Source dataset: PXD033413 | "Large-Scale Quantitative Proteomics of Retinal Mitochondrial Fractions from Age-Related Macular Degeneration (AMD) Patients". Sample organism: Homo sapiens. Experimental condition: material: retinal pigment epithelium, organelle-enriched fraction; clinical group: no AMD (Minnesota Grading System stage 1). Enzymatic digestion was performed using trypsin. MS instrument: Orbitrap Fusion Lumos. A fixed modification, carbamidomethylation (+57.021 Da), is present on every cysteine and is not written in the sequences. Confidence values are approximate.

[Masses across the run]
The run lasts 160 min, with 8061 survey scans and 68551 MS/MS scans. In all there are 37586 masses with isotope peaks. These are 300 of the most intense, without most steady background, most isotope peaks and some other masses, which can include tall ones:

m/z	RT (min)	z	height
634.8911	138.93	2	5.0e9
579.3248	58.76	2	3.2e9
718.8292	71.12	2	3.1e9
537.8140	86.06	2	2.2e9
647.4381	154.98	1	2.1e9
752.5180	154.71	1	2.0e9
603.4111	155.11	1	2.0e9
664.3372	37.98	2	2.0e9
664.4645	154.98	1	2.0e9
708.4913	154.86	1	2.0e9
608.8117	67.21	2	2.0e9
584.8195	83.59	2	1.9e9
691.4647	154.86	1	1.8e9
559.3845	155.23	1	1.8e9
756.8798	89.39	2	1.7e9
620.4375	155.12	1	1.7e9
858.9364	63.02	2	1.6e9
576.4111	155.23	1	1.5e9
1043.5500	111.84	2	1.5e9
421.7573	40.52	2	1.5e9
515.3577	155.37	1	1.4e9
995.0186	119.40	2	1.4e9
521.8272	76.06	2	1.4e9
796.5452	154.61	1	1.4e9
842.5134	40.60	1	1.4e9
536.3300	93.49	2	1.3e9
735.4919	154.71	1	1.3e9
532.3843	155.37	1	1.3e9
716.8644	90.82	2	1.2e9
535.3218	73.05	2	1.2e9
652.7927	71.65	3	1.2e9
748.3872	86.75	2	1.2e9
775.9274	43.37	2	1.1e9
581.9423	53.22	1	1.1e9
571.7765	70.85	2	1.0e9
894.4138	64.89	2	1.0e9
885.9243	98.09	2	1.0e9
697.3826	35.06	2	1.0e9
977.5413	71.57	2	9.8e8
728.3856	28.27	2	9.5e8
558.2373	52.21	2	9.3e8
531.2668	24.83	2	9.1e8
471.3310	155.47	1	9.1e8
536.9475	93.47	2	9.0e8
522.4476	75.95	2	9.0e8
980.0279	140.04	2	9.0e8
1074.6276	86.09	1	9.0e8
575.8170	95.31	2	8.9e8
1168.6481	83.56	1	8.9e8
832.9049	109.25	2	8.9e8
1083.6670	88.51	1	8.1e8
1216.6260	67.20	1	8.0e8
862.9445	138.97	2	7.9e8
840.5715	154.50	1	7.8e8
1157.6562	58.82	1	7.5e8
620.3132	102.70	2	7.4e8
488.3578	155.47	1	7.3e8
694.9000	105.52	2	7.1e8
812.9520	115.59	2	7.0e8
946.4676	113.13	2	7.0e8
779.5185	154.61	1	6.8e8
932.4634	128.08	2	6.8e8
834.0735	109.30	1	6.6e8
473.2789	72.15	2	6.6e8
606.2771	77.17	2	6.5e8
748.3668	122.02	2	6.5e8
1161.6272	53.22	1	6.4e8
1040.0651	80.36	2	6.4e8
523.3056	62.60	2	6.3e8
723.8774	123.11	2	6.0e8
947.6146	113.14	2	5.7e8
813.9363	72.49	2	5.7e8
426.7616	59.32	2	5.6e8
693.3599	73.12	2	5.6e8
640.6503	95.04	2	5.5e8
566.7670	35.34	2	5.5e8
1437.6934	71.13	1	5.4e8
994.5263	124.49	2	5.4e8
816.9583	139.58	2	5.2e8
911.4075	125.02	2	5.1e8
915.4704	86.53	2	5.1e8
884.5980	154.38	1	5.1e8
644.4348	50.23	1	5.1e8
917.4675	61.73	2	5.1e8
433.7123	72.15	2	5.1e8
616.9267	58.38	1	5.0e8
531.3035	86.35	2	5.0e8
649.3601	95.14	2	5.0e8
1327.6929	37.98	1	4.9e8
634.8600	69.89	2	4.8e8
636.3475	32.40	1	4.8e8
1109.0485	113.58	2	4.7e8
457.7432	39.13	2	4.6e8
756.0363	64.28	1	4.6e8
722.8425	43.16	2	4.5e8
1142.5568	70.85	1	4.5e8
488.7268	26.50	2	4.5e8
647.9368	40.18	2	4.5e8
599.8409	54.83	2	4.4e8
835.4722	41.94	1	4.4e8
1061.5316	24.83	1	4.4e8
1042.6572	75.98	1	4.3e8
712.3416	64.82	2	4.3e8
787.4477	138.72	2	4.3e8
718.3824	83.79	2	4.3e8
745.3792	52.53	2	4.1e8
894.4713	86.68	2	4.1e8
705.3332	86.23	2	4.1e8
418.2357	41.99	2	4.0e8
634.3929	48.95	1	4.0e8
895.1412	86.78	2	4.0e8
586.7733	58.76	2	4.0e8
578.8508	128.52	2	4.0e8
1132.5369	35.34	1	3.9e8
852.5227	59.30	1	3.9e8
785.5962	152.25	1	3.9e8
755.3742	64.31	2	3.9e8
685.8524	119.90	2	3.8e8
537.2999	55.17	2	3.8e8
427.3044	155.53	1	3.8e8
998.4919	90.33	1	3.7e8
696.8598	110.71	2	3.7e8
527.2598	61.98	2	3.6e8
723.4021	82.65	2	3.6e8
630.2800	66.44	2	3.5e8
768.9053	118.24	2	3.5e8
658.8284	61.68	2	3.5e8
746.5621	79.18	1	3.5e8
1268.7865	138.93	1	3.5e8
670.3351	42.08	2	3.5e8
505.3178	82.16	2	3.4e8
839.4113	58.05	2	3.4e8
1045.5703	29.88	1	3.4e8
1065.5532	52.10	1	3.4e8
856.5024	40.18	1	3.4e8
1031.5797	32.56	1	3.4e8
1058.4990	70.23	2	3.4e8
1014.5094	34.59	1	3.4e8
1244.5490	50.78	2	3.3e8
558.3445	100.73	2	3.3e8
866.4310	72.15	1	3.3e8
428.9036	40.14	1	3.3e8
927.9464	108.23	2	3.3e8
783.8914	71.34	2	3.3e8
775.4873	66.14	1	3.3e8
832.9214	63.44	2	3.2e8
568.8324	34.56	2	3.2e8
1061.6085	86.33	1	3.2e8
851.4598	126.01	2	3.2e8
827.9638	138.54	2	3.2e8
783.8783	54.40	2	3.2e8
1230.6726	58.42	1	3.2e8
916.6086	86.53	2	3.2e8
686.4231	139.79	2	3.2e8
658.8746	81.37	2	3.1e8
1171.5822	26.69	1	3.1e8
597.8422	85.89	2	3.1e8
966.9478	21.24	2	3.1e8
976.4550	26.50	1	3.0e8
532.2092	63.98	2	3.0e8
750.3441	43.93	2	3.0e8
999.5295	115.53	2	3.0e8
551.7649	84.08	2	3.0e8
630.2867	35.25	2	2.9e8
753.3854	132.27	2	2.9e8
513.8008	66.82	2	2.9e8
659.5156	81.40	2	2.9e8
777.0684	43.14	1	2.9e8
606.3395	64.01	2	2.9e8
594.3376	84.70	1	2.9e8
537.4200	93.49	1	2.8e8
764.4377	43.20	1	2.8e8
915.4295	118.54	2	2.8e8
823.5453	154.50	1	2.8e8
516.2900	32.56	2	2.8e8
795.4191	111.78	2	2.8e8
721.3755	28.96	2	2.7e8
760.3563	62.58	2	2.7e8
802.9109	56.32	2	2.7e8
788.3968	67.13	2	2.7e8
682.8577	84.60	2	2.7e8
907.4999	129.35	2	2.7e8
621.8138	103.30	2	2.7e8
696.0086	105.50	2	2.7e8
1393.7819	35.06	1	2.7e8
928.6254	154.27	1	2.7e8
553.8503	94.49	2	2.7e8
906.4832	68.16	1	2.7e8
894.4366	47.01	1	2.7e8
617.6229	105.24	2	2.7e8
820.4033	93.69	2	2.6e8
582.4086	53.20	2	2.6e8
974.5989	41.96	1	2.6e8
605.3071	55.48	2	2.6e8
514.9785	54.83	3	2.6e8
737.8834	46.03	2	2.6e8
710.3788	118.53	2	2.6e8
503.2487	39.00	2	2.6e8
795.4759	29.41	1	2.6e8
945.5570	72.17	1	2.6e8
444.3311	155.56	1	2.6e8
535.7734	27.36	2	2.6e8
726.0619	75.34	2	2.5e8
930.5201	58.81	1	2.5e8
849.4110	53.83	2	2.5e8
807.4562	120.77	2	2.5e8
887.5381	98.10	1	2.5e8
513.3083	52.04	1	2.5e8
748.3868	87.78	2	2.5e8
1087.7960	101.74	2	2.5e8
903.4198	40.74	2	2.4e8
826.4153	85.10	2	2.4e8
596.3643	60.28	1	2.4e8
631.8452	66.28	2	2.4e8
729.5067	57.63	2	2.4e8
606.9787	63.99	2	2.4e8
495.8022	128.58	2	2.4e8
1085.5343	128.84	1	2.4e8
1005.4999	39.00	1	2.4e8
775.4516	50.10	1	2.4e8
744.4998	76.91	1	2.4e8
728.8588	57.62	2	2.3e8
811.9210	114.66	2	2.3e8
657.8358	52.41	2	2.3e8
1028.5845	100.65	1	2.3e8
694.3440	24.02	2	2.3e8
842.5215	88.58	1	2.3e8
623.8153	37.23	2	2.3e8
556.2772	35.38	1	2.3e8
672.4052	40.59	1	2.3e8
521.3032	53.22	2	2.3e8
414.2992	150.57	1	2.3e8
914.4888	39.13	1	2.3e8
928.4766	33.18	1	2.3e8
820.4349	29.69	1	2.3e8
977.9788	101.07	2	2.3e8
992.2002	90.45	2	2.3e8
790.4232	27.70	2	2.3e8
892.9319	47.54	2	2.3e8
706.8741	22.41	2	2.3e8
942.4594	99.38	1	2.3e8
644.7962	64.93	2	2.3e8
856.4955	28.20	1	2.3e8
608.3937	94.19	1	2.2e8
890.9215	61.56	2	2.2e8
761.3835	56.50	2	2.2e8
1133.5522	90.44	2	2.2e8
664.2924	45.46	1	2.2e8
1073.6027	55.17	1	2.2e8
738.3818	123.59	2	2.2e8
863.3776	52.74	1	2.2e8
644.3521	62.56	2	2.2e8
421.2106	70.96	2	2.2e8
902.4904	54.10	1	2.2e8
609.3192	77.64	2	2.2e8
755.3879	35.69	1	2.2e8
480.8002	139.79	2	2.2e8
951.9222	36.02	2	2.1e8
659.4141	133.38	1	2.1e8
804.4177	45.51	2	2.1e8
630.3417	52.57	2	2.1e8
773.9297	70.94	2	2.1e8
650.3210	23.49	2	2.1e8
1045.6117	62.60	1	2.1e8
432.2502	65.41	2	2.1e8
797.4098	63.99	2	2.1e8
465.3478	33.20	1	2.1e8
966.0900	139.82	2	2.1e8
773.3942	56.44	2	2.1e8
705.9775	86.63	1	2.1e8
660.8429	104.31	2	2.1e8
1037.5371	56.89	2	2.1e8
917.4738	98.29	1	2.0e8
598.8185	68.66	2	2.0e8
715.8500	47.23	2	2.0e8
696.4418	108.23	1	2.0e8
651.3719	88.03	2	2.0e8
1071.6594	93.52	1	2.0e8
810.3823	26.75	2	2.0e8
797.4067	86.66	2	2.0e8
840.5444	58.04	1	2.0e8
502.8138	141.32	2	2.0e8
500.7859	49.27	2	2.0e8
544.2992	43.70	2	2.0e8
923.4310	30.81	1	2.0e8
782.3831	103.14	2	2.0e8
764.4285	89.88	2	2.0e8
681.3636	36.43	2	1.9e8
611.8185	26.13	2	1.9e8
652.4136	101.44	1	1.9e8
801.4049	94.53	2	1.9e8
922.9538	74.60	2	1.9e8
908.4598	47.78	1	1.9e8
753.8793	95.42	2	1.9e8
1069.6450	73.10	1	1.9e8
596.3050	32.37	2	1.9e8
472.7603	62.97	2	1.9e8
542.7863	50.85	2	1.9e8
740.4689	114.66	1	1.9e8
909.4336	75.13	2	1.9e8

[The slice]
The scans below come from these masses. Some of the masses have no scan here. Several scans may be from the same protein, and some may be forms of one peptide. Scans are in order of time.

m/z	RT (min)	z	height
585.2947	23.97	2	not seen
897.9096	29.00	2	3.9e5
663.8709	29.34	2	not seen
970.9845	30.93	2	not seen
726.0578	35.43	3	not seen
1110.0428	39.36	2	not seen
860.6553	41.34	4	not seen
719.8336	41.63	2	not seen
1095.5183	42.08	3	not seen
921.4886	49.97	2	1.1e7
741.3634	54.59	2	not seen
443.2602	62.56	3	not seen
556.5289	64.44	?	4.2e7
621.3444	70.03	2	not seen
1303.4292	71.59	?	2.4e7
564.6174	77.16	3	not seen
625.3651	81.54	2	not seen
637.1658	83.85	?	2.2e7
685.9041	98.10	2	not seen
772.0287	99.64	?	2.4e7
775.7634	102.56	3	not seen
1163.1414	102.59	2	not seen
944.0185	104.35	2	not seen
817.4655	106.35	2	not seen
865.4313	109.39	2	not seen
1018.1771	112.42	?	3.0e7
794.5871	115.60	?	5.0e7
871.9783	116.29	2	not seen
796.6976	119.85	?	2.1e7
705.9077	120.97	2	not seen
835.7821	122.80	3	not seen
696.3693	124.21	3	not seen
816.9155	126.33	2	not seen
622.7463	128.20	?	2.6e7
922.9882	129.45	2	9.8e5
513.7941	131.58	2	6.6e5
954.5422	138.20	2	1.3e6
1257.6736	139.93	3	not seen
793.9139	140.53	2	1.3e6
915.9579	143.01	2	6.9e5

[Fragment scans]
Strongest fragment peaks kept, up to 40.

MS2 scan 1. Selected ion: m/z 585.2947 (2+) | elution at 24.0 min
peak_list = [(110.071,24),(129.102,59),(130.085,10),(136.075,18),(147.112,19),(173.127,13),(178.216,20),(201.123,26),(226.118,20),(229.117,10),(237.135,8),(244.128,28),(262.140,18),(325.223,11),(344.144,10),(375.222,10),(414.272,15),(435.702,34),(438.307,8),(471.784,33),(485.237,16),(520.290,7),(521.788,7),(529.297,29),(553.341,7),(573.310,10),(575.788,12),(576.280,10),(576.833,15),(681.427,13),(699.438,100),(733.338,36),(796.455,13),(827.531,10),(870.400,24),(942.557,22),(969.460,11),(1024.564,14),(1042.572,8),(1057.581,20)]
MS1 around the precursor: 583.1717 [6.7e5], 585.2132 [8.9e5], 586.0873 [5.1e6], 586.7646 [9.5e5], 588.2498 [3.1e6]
Possible peptides: {"TVVHCLNGGGR": 0.90}
Source protein: Receptor-type tyrosine-protein phosphatase mu (PTPRM, P28827) (or a close relative)
Fragment ions: y6 = 573.31; y7 = 733.34; y8 = 870.40; y8 2+ = 435.70; y9 = 969.46; y9 2+ = 485.24; b2 = 201.12; a2 = 173.13; H immonium = 110.07
Further peaks fit a co-eluting peptide: IDDKPVKIDK, charge 2, m/z 585.84; its peaks: y1 = 147.11; b2 = 229.12; y2 = 262.14; b3 = 344.14; y3 = 375.22; y6 = 699.44; b7 = 796.46; y7 = 827.53; y8 = 942.56; b9 = 1024.56; y9 = 1057.58

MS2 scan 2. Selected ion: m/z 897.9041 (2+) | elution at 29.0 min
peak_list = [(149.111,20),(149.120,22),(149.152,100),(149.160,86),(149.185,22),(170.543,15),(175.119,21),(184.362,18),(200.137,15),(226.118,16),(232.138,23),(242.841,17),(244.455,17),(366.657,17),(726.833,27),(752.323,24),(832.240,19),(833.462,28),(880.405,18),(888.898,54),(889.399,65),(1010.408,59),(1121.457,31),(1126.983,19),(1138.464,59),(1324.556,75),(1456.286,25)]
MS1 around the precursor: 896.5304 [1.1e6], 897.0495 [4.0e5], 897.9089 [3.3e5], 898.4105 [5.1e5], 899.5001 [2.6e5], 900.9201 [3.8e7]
Possible peptides: {"QVDKWQEEYNGGEGR": 0.99}
Source protein: Receptor-type tyrosine-protein phosphatase mu (PTPRM, P28827)
Fragment ions: y1 = 175.12; y2 = 232.14; y7 = 752.32; y9 = 1010.41; y10 = 1138.46; y11 = 1324.56; y12 2+ = 726.83; a2 = 200.14; precursor-H2O 2+ = 888.90; precursor-H2O 2+ 13C = 889.40

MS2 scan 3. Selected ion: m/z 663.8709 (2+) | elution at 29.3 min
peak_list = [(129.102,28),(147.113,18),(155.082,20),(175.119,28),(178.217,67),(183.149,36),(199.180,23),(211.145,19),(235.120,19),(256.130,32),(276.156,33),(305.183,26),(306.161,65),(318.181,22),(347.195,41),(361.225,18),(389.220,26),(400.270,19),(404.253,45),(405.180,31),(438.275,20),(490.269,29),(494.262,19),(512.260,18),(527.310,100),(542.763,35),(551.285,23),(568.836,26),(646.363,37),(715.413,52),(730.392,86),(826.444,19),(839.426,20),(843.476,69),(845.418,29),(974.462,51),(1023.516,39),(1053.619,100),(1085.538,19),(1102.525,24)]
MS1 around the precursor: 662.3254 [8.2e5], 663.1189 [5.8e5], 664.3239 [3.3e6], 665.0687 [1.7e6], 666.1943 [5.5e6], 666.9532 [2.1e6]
Possible peptides: {"ATTPLQTVDRPK": 0.90}
Source protein: Isoform 7 of Sorbin and SH3 domain-containing protein 2 (SORBS2, O94875-7) (or a close relative)
Fragment ions: y1 = 147.11; y3 = 400.27; y6 = 715.41; y7 = 843.48; y9 = 1053.62; y9 2+ = 527.31; y1-H2O = 129.10; y7-NH3 = 826.44; y10-H2O 2+ = 568.84; b2-H2O = 155.08; b3-H2O = 256.13
Further peaks fit a co-eluting peptide: ILQEDPTNTAAR, charge 2, m/z 664.84; its peaks: y1 = 175.12; y7 = 730.39; y8 = 845.42; y9 = 974.46; y10 = 1102.53

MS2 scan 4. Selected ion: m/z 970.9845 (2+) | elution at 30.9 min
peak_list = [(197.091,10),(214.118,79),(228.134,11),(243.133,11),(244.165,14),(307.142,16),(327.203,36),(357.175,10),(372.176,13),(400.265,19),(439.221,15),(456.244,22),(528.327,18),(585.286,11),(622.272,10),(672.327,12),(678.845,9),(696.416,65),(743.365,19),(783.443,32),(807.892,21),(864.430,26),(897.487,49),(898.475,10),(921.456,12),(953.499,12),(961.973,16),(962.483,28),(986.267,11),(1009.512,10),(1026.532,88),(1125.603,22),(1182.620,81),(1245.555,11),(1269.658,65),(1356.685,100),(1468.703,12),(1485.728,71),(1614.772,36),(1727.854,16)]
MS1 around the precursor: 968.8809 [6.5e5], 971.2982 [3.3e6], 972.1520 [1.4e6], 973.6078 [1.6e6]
Possible peptides: {"VNLEESSGVENSPAGARPK": 0.99}
Source protein: Sec1 family domain-containing protein 1 (SCFD1, Q8WVM8)
Fragment ions: y2 = 244.17; y3 = 400.27; y5 = 528.33; y7 = 696.42; y8 = 783.44; y9 = 897.49; y10 = 1026.53; y11 = 1125.60; y12 = 1182.62; y13 = 1269.66; y14 = 1356.69; y14 2+ = 678.85; y15 = 1485.73; y15 2+ = 743.37; y16 = 1614.77; y16 2+ = 807.89; y17 = 1727.85; y17 2+ = 864.43; y18 2+ = 921.46; b2 = 214.12; b3 = 327.20; b4 = 456.24; b5 = 585.29; b6 = 672.33; b12 = 1245.56; y10-NH3 = 1009.51; y15-NH3 = 1468.70; b2-NH3 = 197.09; b4-NH3 = 439.22; precursor-H2O 2+ = 961.97; precursor-NH3 2+ = 962.48; int(NL) = 228.13; int(LE) = 243.13; int(NLE) = 357.18; int(LEE) = 372.18

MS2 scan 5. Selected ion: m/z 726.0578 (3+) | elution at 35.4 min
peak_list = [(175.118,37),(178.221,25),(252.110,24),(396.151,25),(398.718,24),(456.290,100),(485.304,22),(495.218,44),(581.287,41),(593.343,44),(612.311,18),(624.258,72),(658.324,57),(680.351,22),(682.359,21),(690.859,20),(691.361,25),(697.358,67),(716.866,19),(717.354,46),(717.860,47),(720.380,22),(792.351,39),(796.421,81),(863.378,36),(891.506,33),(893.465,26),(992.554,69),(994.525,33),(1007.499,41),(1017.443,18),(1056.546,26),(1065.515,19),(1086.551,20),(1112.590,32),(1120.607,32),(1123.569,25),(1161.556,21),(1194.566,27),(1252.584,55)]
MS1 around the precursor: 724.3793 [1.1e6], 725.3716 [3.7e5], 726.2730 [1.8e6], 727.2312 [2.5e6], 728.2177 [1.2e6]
Possible peptides: {"KREPADVPYQTGQLHPAIR": 0.90}
Source protein: Receptor-type tyrosine-protein phosphatase mu (PTPRM, P28827)
Fragment ions: y1 = 175.12; y4 = 456.29; y5 = 593.34; y8 = 891.51; y9 = 992.55; y10 = 1120.61; y12 2+ = 690.86; b6 = 697.36; b7 = 796.42; b7 2+ = 398.72; b8 = 893.47; b9 = 1056.55; y12-NH3 2+ = 682.36; precursor-NH3 3+ = 720.38; y12 2+ 13C = 691.36

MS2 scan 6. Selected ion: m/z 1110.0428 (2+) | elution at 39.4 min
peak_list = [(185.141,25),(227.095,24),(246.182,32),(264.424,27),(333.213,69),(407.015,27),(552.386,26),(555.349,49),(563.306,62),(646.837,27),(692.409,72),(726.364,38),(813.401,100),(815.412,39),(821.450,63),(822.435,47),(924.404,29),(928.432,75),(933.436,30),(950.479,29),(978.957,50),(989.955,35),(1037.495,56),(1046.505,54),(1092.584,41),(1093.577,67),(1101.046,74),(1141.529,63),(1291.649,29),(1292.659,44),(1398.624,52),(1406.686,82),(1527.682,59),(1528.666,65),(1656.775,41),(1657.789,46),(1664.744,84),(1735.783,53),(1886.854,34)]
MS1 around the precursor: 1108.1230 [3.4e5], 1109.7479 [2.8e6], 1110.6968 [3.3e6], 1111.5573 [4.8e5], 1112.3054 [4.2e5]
Possible peptides: {"KLLEAHEEQNVDSYTESVK": 0.99}
Source protein: Alpha-soluble NSF attachment protein (NAPA, P54920)
Fragment ions: y2 = 246.18; y3 = 333.21; y5 = 563.31; y6 = 726.36; y7 = 813.40; y8 = 928.43; y10 = 1141.53; y12 = 1398.62; y13 = 1527.68; y14 = 1664.74; y15 = 1735.78; b5 = 555.35; b6 = 692.41; b7 = 821.45; b8 = 950.48; b11 = 1291.65; b12 = 1406.69; b14 = 1656.78; b16 = 1886.85; y16-NH3 2+ = 924.40; y18-NH3 2+ = 1037.50; b17-NH3 2+ = 978.96; precursor-H2O 2+ = 1101.05; b11 13C = 1292.66; b14 13C = 1657.79

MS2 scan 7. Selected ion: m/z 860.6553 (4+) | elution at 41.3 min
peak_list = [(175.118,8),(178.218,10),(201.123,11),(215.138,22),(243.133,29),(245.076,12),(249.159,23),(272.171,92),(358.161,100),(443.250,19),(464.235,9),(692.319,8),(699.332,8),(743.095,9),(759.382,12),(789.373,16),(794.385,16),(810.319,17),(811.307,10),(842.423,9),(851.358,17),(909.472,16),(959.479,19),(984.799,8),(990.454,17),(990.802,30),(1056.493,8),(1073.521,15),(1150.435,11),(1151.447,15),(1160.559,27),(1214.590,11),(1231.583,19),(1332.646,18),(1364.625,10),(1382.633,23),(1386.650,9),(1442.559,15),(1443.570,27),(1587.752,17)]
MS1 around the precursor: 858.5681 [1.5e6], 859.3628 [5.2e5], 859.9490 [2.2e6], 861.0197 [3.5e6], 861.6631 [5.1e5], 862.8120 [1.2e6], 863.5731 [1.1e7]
Possible peptides: {"IEDLPTSESTVHAQEQSPSATASNVATSHSTEK": 0.90}
Source protein: Podoplanin (PDPN, Q86YL7)
Fragment ions: y4 = 464.24; y7 = 789.37; y9 = 959.48; y10 = 1073.52; y11 = 1160.56; y12 = 1231.58; y13 = 1332.65; y16 = 1587.75; y16 2+ = 794.39; y29 3+ = 990.45; b2 = 243.13; b3 = 358.16; y10-NH3 = 1056.49; y14-NH3 = 1386.65; a2 = 215.14; int(TV) = 201.12; int(ED) = 245.08

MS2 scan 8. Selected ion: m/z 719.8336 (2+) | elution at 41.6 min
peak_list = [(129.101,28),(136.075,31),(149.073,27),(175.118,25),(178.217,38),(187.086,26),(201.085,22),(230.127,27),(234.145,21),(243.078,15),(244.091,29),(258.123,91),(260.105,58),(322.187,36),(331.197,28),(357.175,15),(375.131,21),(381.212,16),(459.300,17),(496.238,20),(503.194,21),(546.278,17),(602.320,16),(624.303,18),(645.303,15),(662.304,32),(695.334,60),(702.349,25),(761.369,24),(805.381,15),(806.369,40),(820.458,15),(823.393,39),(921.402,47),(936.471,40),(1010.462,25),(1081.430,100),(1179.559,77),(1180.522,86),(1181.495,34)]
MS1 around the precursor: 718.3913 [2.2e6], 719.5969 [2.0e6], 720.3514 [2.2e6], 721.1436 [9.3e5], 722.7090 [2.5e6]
Possible peptides: {"MQDQLQAQDFSK": 0.99}
Source protein: EH domain-containing protein 3 (EHD3, Q9NZN3)
Fragment ions: y2 = 234.15; y3 = 381.21; y4 = 496.24; y6 = 695.33; y7 = 823.39; y8 = 936.47; y10 = 1179.56; b2 = 260.11; b3 = 375.13; b4 = 503.19; y1-H2O = 129.10; y7-H2O = 805.38; y7-NH3 = 806.37; y11-H2O 2+ = 645.30; b2-NH3 = 243.08; int(DQL) = 357.18

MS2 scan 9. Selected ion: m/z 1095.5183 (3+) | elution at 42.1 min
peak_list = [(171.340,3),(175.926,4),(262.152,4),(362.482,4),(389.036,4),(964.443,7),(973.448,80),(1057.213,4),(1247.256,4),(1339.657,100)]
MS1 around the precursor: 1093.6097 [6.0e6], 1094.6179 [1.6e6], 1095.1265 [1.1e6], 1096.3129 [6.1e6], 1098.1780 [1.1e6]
Possible peptides: unknown

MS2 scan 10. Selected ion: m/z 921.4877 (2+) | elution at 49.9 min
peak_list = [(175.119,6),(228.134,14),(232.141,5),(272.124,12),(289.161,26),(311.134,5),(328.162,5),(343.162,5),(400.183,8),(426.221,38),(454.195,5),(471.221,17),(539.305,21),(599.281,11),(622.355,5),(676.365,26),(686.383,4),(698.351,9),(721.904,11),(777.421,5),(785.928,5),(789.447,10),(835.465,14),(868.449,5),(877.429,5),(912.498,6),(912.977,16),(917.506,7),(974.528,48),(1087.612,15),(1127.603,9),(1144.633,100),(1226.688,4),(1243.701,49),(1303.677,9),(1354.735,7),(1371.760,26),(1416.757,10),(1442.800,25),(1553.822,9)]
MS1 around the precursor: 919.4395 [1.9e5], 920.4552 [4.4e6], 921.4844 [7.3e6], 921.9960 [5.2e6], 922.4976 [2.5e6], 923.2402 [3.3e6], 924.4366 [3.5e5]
Possible peptides: {"GDVQAQVGLGQLHLHGGR": 0.99}
Source protein: Protein sel-1 homolog 1 (SEL1L, Q9UBV2)
Fragment ions: y1 = 175.12; y2 = 232.14; y3 = 289.16; y4 = 426.22; y5 = 539.31; y6 = 676.37; y7 = 789.45; y8 = 917.51; y9 = 974.53; y10 = 1087.61; y11 = 1144.63; y12 = 1243.70; y12 2+ = 622.36; y13 = 1371.76; y13 2+ = 686.38; y14 = 1442.80; y14 2+ = 721.90; y15 2+ = 785.93; y16 2+ = 835.47; b3 = 272.12; b4 = 400.18; b5 = 471.22; b6 = 599.28; b7 = 698.35; b9 = 868.45; b13 = 1303.68; b14 = 1416.76; b15 = 1553.82; y11-NH3 = 1127.60; y13-NH3 = 1354.74; b5-NH3 = 454.20; precursor-NH3 2+ = 912.98; int(VQ) = 228.13; int(QAQ) = 328.16; int(DVQ) = 343.16

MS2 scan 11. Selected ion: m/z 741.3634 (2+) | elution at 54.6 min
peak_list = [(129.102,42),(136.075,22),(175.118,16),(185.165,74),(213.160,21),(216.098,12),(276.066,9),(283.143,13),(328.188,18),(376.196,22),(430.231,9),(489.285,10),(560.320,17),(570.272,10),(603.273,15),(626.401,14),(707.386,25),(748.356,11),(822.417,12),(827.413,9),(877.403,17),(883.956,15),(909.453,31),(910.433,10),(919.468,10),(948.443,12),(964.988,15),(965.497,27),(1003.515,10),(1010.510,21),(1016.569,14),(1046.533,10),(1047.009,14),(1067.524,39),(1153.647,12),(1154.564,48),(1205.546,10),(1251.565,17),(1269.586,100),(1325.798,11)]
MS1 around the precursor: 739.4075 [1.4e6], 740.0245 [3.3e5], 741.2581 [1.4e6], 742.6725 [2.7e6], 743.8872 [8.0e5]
Possible peptides: {"VIDSGTSDFALSNR": 0.99}
Source protein: Alpha-mannosidase 2x (MAN2A2, P49641)
Fragment ions: y1 = 175.12; y3 = 376.20; y4 = 489.29; y5 = 560.32; y6 = 707.39; y7 = 822.42; y8 = 909.45; y9 = 1010.51; y10 = 1067.52; y11 = 1154.56; y12 = 1269.59; b2 = 213.16; b3 = 328.19; y12-H2O = 1251.57; a2 = 185.17

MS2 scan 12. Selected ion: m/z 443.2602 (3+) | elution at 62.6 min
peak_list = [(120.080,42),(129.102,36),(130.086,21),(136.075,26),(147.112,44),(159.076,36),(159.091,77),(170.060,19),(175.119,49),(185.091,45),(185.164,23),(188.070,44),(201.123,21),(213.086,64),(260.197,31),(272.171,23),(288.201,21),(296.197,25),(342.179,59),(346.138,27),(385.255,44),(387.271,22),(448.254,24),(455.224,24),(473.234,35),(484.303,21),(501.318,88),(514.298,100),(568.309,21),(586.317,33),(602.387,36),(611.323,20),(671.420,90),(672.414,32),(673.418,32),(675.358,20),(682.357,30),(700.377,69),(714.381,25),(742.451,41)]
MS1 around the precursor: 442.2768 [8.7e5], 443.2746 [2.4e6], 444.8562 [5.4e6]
Possible peptides: {"KDAGTIAGLNVLR": 0.99}
Source protein: Heat shock cognate 71 kDa protein (HSPA8, P11142)
Fragment ions: y1 = 175.12; y2 = 288.20; y3 = 387.27; y4 = 501.32; y6 = 671.42; y7 = 742.45; b5 = 473.23; b6 = 586.32; b8 = 714.38; b5-H2O = 455.22; b6-H2O = 568.31

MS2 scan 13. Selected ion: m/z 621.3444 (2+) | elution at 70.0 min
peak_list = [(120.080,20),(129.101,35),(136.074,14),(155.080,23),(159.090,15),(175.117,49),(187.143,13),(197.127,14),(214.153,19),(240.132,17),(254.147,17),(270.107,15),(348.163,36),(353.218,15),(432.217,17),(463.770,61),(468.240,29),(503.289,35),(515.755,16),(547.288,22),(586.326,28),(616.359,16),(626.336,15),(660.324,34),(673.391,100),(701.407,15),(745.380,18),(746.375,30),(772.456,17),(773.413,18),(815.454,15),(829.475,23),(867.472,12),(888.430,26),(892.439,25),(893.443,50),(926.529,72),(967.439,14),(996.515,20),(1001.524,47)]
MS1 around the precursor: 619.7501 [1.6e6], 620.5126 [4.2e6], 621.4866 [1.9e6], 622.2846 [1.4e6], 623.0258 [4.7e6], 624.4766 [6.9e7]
Possible peptides: {"LSDPGVGLGALSR": 0.99}
Source protein: Non-receptor tyrosine-protein kinase TYK2 (TYK2, P29597)
Fragment ions: y1 = 175.12; y5 = 503.29; y7 = 673.39; y8 = 772.46; y9 = 829.48; y10 = 926.53; y10 2+ = 463.77; int(PGV) = 254.15; int(DPG) = 270.11

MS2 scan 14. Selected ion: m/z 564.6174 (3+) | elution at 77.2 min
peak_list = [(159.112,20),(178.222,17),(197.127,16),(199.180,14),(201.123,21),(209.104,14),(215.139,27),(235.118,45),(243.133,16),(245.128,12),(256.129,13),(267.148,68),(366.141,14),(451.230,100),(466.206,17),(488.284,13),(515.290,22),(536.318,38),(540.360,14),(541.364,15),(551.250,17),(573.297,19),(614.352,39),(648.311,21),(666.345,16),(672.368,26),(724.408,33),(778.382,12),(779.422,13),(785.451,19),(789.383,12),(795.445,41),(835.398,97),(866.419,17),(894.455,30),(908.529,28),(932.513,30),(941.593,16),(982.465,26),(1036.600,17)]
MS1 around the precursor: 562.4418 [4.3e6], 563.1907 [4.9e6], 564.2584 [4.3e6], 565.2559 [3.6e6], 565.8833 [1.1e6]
Possible peptides: {"NNKPNMVDLLDQYK": 0.60, "anything else": 0.40}
Source protein: Receptor-type tyrosine-protein phosphatase mu (PTPRM, P28827), if the peptide is right
Fragment ions: y5 = 666.35; y6 = 779.42; y7 = 894.46; b5-NH3 = 551.25

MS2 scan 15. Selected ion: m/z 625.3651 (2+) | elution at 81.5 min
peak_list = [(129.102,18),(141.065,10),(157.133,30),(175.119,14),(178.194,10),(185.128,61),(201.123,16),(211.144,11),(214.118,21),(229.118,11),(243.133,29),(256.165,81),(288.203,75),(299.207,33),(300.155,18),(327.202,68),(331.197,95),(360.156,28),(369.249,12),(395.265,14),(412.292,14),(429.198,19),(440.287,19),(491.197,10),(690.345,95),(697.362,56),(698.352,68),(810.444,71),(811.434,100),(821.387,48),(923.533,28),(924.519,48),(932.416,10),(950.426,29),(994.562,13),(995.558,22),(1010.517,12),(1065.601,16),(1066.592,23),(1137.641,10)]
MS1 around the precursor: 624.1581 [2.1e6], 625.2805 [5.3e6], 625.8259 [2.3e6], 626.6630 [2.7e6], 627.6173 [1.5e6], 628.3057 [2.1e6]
Possible peptides: {"ALAAYRASLVSK": 0.90}
Source protein: TOX high mobility group box family member 3 (TOX3, O15405) (or a close relative)
Fragment ions: y8 = 923.53; y9 = 994.56; y10 = 1065.60; b2 = 185.13; b3 = 256.17; b4 = 327.20; y1-H2O = 129.10; a2 = 157.13; a4 = 299.21
Further peaks fit a co-eluting peptide: ADIEMPFDPSK, charge 2, m/z 625.29; its peaks: b3 = 300.16; y3 = 331.20; b4 = 429.20; y6 = 690.35; y7 = 821.39; y8 = 950.43

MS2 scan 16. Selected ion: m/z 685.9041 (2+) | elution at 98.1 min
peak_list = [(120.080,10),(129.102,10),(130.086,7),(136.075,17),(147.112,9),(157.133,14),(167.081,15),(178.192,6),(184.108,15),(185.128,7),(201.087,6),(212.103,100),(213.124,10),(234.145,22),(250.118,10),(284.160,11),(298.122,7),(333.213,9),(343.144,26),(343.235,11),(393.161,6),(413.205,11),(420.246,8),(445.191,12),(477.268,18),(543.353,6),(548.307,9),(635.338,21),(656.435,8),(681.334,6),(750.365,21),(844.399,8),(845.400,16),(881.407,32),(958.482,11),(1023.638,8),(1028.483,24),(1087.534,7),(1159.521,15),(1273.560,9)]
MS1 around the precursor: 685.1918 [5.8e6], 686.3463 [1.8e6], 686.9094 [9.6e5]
Possible peptides: {"AIYGPNVISIPVK": 0.90}
Source protein: Polyamine-transporting ATPase 13A2 (ATP13A2, Q9NQ11)
Fragment ions: y1 = 147.11; y3 = 343.24; y5 = 543.35; y6 = 656.44; y10 = 1023.64; b2 = 185.13; y1-H2O = 129.10; y1-NH3 = 130.09; a2 = 157.13; Y immonium = 136.08

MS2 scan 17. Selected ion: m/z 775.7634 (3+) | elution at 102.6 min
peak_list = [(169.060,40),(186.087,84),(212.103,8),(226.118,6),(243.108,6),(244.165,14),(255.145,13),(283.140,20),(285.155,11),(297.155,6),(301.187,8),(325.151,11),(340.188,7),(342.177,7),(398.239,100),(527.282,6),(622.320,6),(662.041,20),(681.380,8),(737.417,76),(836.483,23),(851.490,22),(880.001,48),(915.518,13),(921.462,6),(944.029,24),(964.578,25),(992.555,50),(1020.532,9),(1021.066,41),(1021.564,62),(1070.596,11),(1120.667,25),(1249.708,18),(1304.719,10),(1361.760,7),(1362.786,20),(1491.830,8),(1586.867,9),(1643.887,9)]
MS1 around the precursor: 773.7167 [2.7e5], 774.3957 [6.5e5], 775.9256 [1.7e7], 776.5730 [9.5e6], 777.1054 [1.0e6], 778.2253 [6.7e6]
Possible peptides: {"GQVGPGAGPLELEGVKVPLEPGPK": 0.99}
Source protein: Vasorin (VASN, Q6EMK4)
Fragment ions: y2 = 244.17; y3 = 301.19; y4 = 398.24; y5 = 527.28; y7 = 737.42; y8 = 836.48; y9 = 964.58; y11 = 1120.67; y12 = 1249.71; y13 = 1362.79; y14 = 1491.83; y16 2+ = 851.49; y17 2+ = 880.00; y18 2+ = 915.52; y19 2+ = 944.03; y20 2+ = 992.56; y21 2+ = 1021.07; y22 2+ = 1070.60; b2 = 186.09; b3 = 285.16; b4 = 342.18; b2-NH3 = 169.06; b4-NH3 = 325.15; int(GPG) = 212.10; int(PGA) = 226.12; int(GPGA) = 283.14; int(PLE) = 340.19; y21 2+ 13C = 1021.56

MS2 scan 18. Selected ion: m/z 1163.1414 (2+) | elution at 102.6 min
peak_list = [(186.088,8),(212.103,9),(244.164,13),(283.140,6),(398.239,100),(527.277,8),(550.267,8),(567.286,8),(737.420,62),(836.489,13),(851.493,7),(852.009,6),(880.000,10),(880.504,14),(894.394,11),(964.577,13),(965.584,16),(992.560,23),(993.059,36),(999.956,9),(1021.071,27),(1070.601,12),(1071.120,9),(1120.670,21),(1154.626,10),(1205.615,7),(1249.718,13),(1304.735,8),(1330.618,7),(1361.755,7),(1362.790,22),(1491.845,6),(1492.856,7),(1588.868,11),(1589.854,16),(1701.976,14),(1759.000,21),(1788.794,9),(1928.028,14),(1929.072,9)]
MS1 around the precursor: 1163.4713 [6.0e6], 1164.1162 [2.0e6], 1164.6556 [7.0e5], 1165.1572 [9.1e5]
The same neutral mass as scan 17, in a different charge state and at about the same time. The peaks in common include scan 17's y12, y13, y14, y16 2+, y17 2+, y20 2+, y21 2+ and y22 2+.
Possible peptides: {"GQVGPGAGPLELEGVKVPLEPGPK": 0.99}
Source protein: Vasorin (VASN, Q6EMK4)
Fragment ions: y2 = 244.16; y4 = 398.24; y5 = 527.28; y7 = 737.42; y8 = 836.49; y9 = 964.58; y11 = 1120.67; y12 = 1249.72; y13 = 1362.79; y14 = 1491.85; y16 = 1701.98; y16 2+ = 851.49; y17 = 1759.00; y17 2+ = 880.00; y20 2+ = 992.56; y21 2+ = 1021.07; y22 2+ = 1070.60; b2 = 186.09; b7 = 567.29; b13 = 1205.62; b17 = 1588.87; b20 = 1928.03; b7-NH3 = 550.27; precursor-NH3 2+ = 1154.63; int(GPG) = 212.10; int(GPGA) = 283.14; y17 2+ 13C = 880.50; y20 2+ 13C = 993.06; y14 13C = 1492.86

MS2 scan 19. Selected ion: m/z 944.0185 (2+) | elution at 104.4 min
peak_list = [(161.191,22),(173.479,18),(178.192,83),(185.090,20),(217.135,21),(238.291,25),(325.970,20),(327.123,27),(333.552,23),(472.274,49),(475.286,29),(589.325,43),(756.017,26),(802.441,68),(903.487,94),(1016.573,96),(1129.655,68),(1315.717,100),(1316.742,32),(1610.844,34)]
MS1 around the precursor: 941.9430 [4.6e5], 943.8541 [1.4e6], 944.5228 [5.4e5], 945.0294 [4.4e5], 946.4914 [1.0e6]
Possible peptides: {"AAVTTGAWILTGGVNTGVAK": 0.90}
Source protein: Transient receptor potential cation channel subfamily M member 7 (TRPM7, Q96QT4)
Fragment ions: y5 = 475.29; y6 = 589.33; y9 = 802.44; y10 = 903.49; y11 = 1016.57; y12 = 1129.66

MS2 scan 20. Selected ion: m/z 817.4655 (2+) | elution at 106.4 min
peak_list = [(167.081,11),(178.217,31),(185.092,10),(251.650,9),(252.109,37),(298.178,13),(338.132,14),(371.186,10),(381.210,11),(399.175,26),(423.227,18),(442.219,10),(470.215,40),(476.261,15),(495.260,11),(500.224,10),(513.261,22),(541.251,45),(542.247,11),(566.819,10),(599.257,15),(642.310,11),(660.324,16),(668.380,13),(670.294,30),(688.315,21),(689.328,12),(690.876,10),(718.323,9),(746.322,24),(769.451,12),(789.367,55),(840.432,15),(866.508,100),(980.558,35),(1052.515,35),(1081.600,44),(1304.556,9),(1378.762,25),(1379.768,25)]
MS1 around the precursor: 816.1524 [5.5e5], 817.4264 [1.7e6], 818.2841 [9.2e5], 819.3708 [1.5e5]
Possible peptides: {"AALPSLTNPPSLSPIR": 0.90}
Source protein: Huntingtin (HTT, P42858)
Fragment ions: y7 = 769.45; y8 = 866.51; y9 = 980.56; y10 = 1081.60; y13 = 1378.76; int(LPS) = 298.18; y13 13C = 1379.77

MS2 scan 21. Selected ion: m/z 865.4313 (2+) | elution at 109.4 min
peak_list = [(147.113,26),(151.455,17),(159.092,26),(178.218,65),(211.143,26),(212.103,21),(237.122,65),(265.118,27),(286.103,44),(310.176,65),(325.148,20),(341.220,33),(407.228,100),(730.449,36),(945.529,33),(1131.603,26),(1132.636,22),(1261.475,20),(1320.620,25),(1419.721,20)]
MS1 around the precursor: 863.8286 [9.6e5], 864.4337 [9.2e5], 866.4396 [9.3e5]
Possible peptides: {"TYNGYWNTPLLPYK": 0.99}
Source protein: Receptor-type tyrosine-protein phosphatase mu (PTPRM, P28827)
Fragment ions: y1 = 147.11; y2 = 310.18; y3 = 407.23; y6 = 730.45; y8 = 945.53; b2 = 265.12; a2 = 237.12; int(PL) = 211.14; W immonium = 159.09

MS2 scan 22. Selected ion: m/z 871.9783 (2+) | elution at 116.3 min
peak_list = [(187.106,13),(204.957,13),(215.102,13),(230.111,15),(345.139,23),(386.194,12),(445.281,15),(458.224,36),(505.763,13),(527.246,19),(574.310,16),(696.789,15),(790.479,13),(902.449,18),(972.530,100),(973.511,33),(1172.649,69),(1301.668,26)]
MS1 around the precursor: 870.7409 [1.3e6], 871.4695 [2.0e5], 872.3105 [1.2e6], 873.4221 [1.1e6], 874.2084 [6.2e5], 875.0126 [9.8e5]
Possible peptides: {"SAADLISLPTTVEGLQK": 0.90}
Source protein: EF-hand calcium-binding domain-containing protein 14 (EFCAB14, O75071)
Fragment ions: y4 = 445.28; y5 = 574.31; y9 = 972.53; y11 = 1172.65; b3 = 230.11; b4 = 345.14; b5 = 458.22

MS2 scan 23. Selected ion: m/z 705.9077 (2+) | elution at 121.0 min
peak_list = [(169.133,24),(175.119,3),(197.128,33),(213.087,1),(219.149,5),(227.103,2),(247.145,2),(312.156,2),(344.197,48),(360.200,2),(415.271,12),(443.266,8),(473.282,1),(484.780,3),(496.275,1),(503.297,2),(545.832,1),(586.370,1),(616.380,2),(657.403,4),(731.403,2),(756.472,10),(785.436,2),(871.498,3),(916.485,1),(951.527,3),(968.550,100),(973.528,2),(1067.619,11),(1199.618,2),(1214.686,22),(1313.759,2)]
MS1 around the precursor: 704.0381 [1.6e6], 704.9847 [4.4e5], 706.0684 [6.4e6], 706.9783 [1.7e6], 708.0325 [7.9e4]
Possible peptides: {"PVFVPDVALIANR": 0.99}
Source protein: Protein O-linked-mannose beta-1,4-N-acetylglucosaminyltransferase 2 (POMGNT2, Q8NAT1)
Fragment ions: y1 = 175.12; y3 = 360.20; y4 = 473.28; y5 = 586.37; y6 = 657.40; y7 = 756.47; y8 = 871.50; y9 = 968.55; y9 2+ = 484.78; y10 = 1067.62; y11 = 1214.69; y12 = 1313.76; b2 = 197.13; b3 = 344.20; b4 = 443.27; y9-NH3 = 951.53; a2 = 169.13; a4 = 415.27; int(PD) = 213.09; int(VF-CO) = 219.15; int(VF) = 247.15; int(VPD) = 312.16; int(PDVAL) = 496.28

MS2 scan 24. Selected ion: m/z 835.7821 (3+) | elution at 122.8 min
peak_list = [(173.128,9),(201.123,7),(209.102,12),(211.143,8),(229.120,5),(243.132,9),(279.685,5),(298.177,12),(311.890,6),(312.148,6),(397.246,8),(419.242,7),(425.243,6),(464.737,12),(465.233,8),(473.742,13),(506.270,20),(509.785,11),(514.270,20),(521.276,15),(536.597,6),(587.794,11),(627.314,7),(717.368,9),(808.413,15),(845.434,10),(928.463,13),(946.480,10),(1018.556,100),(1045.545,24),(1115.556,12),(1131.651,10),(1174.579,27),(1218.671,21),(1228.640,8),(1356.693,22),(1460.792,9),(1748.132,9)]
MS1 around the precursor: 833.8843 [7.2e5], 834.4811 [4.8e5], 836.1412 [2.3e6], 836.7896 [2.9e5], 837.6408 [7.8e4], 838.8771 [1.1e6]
Possible peptides: {"HAPLSPNQTVEISLPLSTVGSVMK": 0.99}
Source protein: AP-1 complex subunit beta-1 (AP1B1, Q10567)
Fragment ions: y5 = 521.28; y8 = 808.41; y10 = 1018.56; y10 2+ = 509.79; y11 = 1131.65; y12 = 1218.67; y14 = 1460.79; b2 = 209.10; b4 = 419.24; b5 = 506.27; b7 = 717.37; b8 = 845.43; b9 = 946.48; b9 2+ = 473.74; b10 = 1045.55; b11 = 1174.58; b11 2+ = 587.79; b9-H2O = 928.46; b9-H2O 2+ = 464.74; b9-NH3 2+ = 465.23; b10-H2O 2+ = 514.27; b13-H2O = 1356.69; int(LS-CO) = 173.13; int(LS) = 201.12; int(PL) = 211.14; int(VE) = 229.12; int(EI) = 243.13; int(PLS) = 298.18

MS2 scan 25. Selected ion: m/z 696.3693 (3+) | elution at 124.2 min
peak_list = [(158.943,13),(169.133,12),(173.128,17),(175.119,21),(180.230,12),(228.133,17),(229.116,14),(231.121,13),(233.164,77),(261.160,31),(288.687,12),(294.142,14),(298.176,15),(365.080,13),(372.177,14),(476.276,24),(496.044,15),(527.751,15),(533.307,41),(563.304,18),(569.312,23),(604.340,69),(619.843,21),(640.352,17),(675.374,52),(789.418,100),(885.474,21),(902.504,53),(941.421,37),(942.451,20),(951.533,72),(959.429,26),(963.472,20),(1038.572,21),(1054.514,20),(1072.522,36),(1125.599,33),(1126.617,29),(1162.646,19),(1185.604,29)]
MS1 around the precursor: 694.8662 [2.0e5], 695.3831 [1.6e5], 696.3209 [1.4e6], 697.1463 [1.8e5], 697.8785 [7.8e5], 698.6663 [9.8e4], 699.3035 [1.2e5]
Possible peptides: {"SPLVSGDESSLLLNAASTVAR": 0.90}
Source protein: Rho-related BTB domain-containing protein 3 (RHOBTB3, O94955)
Fragment ions: y1 = 175.12; y5 = 533.31; y6 = 604.34; y7 = 675.37; y8 = 789.42; y9 = 902.50; b3 = 298.18; b10 = 959.43; b11 = 1072.52; b12 = 1185.60; y9-NH3 = 885.47; b10-H2O = 941.42; b11-H2O = 1054.51; int(LN) = 228.13

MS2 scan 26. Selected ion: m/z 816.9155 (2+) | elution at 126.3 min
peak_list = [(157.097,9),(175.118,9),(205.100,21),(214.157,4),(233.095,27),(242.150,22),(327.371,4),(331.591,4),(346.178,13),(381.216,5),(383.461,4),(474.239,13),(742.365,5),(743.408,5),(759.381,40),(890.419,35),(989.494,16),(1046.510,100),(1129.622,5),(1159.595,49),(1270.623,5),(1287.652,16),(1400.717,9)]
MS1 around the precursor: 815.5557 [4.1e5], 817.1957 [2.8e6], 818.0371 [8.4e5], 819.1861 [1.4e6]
Possible peptides: {"TMLQIGVMPMLNER": 0.99}
Source protein: Phospholipid transfer protein (PLTP, P55058)
Fragment ions: y1 = 175.12; y6 = 759.38; y7 = 890.42; y8 = 989.49; y9 = 1046.51; y10 = 1159.60; y11 = 1287.65; y12 = 1400.72; b2 = 233.10; b3 = 346.18; b4 = 474.24; b7 = 743.41; y6-NH3 = 742.37; y11-NH3 = 1270.62; a2 = 205.10; int(GV) = 157.10; int(LQ) = 242.15

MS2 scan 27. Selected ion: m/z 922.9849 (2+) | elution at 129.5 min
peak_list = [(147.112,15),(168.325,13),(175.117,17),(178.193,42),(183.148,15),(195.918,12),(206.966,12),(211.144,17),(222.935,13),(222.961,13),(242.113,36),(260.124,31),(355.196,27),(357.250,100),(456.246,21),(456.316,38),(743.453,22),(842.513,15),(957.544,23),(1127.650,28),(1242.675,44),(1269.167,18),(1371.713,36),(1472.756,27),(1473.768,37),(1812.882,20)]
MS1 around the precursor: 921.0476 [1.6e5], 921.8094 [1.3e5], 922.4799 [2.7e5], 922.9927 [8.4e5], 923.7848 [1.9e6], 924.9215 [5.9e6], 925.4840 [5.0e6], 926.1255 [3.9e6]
Possible peptides: {"TGTLTEDGLDVMGVVPLK": 0.99}
Source protein: Polyamine-transporting ATPase 13A2 (ATP13A2, Q9NQ11)
Fragment ions: y1 = 147.11; y3 = 357.25; y4 = 456.32; y7 = 743.45; y8 = 842.51; y9 = 957.54; y11 = 1127.65; y12 = 1242.68; y13 = 1371.71; y14 = 1472.76; b3 = 260.12; b3-H2O = 242.11; b4-H2O = 355.20; b5-H2O = 456.25; int(PL-CO) = 183.15; int(PL) = 211.14; y14 13C = 1473.77

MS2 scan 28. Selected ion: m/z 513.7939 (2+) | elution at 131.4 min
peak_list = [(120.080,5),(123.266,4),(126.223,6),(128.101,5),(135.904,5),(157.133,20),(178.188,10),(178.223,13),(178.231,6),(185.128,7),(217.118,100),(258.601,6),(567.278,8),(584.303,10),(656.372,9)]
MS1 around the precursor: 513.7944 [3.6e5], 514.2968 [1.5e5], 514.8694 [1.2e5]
Possible peptides: {"AIDGLNLLPT": 0.75, "anything else": 0.25}
Source protein: N-acetylgalactosamine-6-sulfatase (GALNS, P34059), if the peptide is right
Fragment ions: y2 = 217.12; b2 = 185.13; b6 = 584.30; b6-NH3 = 567.28; a2 = 157.13

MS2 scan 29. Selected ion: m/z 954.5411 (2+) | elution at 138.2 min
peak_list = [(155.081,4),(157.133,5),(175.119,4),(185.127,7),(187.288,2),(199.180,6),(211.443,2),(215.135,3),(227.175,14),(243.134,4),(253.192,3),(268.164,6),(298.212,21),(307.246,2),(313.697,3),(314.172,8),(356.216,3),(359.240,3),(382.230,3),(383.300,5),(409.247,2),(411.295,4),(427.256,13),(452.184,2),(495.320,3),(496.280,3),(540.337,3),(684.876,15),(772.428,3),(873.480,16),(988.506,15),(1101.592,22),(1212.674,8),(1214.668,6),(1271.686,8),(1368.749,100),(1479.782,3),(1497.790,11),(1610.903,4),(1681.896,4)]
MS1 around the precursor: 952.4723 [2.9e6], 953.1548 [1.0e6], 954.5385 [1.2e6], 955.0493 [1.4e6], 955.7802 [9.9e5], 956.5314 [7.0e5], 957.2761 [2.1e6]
Possible peptides: {"LLALEPGILDTANVEALR": 0.99}
Source protein: Vasorin (VASN, Q6EMK4)
Fragment ions: y1 = 175.12; y3 = 359.24; y7 = 772.43; y8 = 873.48; y9 = 988.51; y10 = 1101.59; y11 = 1214.67; y12 = 1271.69; y13 = 1368.75; y13 2+ = 684.88; y14 = 1497.79; y16 = 1681.90; b2 = 227.18; b3 = 298.21; b4 = 411.30; b5 = 540.34; y14-H2O = 1479.78; a2 = 199.18; a4 = 383.30; int(PG) = 155.08; int(LA-CO) = 157.13; int(LA) = 185.13; int(LE) = 243.13; int(PGI) = 268.16; int(ALE) = 314.17; int(LALE) = 427.26; int(PGILD) = 496.28

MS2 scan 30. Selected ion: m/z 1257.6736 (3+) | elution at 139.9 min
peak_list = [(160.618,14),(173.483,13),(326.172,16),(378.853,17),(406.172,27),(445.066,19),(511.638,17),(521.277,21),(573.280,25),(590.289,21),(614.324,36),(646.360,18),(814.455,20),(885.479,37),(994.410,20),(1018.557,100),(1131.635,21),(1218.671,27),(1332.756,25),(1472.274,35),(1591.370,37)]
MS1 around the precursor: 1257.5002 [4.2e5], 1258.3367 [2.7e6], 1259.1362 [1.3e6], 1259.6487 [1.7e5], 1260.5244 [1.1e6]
Compared with scan 24, this peptide measures about 1265.67 Da heavier. The peaks in common include that scan's y5, y10, y11 and y12.
Possible peptides: {"NSFGLAPAAPLQVHAPLSPNQTVEISLPLSTVGSVMK": 0.60, "anything else": 0.40}
Source protein: AP-1 complex subunit beta-1 (AP1B1, Q10567), if the peptide is right
Fragment ions: y5 = 521.28; y10 = 1018.56; y11 = 1131.64; y12 = 1218.67; y31 2+ = 1591.37; b4 = 406.17; b6 = 590.29

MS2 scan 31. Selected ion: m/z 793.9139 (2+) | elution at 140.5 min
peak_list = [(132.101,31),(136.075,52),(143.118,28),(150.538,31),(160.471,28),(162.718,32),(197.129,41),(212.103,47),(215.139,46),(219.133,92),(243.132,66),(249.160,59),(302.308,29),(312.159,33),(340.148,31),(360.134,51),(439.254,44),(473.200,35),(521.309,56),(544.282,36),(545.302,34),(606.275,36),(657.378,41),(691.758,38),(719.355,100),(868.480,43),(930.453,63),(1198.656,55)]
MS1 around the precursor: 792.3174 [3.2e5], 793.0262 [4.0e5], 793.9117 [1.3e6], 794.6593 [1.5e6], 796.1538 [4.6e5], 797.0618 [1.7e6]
Possible peptides: {"FVCAQLPNPVLESI": 0.90}
Source protein: EH domain-containing protein 3 (EHD3, Q9NZN3)
Fragment ions: y1 = 132.10; y2 = 219.13; y6 = 657.38; y8 = 868.48; b5 = 606.28; b6 = 719.36; b8 = 930.45; int(CAQ) = 360.13; int(PVLE) = 439.25; int(PNPVL) = 521.31

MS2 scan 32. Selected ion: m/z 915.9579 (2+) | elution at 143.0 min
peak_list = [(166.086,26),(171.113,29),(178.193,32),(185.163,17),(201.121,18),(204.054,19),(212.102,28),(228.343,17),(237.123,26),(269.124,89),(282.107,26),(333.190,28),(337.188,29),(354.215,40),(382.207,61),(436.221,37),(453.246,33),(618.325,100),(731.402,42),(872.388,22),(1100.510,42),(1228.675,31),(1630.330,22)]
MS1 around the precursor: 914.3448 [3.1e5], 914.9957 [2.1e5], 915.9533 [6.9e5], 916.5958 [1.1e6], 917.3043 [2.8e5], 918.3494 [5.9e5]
Possible peptides: {"GIEAGSEDIDILPNGLAF": 0.90}
Source protein: Serum paraoxonase/arylesterase 2 (PON2, Q15165)
Fragment ions: y1 = 166.09; y2 = 237.12; y6 = 618.33; y7 = 731.40; b2 = 171.11; b11 = 1100.51; int(PNG) = 269.12; int(LPNG) = 382.21; int(PNGLA) = 453.25

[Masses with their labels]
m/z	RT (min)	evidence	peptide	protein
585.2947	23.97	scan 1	TVVHCLNGGGR	PTPRM (or a close relative)
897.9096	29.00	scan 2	QVDKWQEEYNGGEGR	PTPRM
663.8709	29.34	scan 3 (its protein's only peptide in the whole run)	ATTPLQTVDRPK	SORBS2 (or a close relative) (rests on one peptide)
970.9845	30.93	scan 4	VNLEESSGVENSPAGARPK	SCFD1
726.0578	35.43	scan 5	KREPADVPYQTGQLHPAIR	PTPRM
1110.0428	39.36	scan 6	KLLEAHEEQNVDSYTESVK	NAPA
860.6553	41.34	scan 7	IEDLPTSESTVHAQEQSPSATASNVATSHSTEK	PDPN
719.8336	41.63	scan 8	MQDQLQAQDFSK	EHD3
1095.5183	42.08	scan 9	unknown	-
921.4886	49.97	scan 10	GDVQAQVGLGQLHLHGGR	SEL1L
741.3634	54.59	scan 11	VIDSGTSDFALSNR	MAN2A2
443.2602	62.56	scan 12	KDAGTIAGLNVLR	HSPA8
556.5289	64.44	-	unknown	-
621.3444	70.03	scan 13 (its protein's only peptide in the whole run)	LSDPGVGLGALSR	TYK2 (rests on one peptide)
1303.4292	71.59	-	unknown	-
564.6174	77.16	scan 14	NNKPNMVDLLDQYK (uncertain)	PTPRM, if the peptide is right
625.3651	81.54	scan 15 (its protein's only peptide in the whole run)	ALAAYRASLVSK	TOX3 (or a close relative) (rests on one peptide)
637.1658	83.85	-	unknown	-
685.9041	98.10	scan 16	AIYGPNVISIPVK	ATP13A2
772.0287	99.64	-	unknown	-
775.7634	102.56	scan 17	GQVGPGAGPLELEGVKVPLEPGPK	VASN
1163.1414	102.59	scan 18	GQVGPGAGPLELEGVKVPLEPGPK	VASN
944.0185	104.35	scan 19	AAVTTGAWILTGGVNTGVAK	TRPM7
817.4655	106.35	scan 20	AALPSLTNPPSLSPIR	HTT
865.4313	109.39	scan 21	TYNGYWNTPLLPYK	PTPRM
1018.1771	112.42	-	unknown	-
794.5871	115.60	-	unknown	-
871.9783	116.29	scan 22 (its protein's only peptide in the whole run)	SAADLISLPTTVEGLQK	EFCAB14 (rests on one peptide)
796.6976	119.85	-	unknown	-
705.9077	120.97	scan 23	PVFVPDVALIANR	POMGNT2
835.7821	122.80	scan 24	HAPLSPNQTVEISLPLSTVGSVMK	AP1B1
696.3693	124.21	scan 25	SPLVSGDESSLLLNAASTVAR	RHOBTB3
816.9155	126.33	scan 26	TMLQIGVMPMLNER	PLTP
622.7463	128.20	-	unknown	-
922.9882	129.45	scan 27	TGTLTEDGLDVMGVVPLK	ATP13A2
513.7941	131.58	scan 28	AIDGLNLLPT (uncertain)	GALNS, if the peptide is right
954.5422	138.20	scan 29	LLALEPGILDTANVEALR	VASN
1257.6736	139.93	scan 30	NSFGLAPAAPLQVHAPLSPNQTVEISLPLSTVGSVMK (uncertain)	AP1B1, if the peptide is right
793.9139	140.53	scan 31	FVCAQLPNPVLESI	EHD3
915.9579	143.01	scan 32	GIEAGSEDIDILPNGLAF	PON2

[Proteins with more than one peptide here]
- Scans 1, 2, 5 and 21: 4 peptides of Receptor-type tyrosine-protein phosphatase mu (PTPRM, P28827). These scans cover residues 683-696, 863-881 and 1370-1395 of its 1452 residues. 1 of the peptides could also come from a close relative. Scan 14 may belong here too.
- Scans 8 and 31: 2 peptides of EH domain-containing protein 3 (EHD3, Q9NZN3). These scans cover residues 136-149 and 359-370 of its 535 residues.
- Scans 16 and 27: 2 peptides of Polyamine-transporting ATPase 13A2 (ATP13A2, Q9NQ11). These scans cover residues 214-226 and 515-532 of its 1180 residues.
- Scans 17, 18 and 29: 2 peptides of Vasorin (VASN, Q6EMK4). These scans cover residues 181-198 and 613-636 of its 673 residues.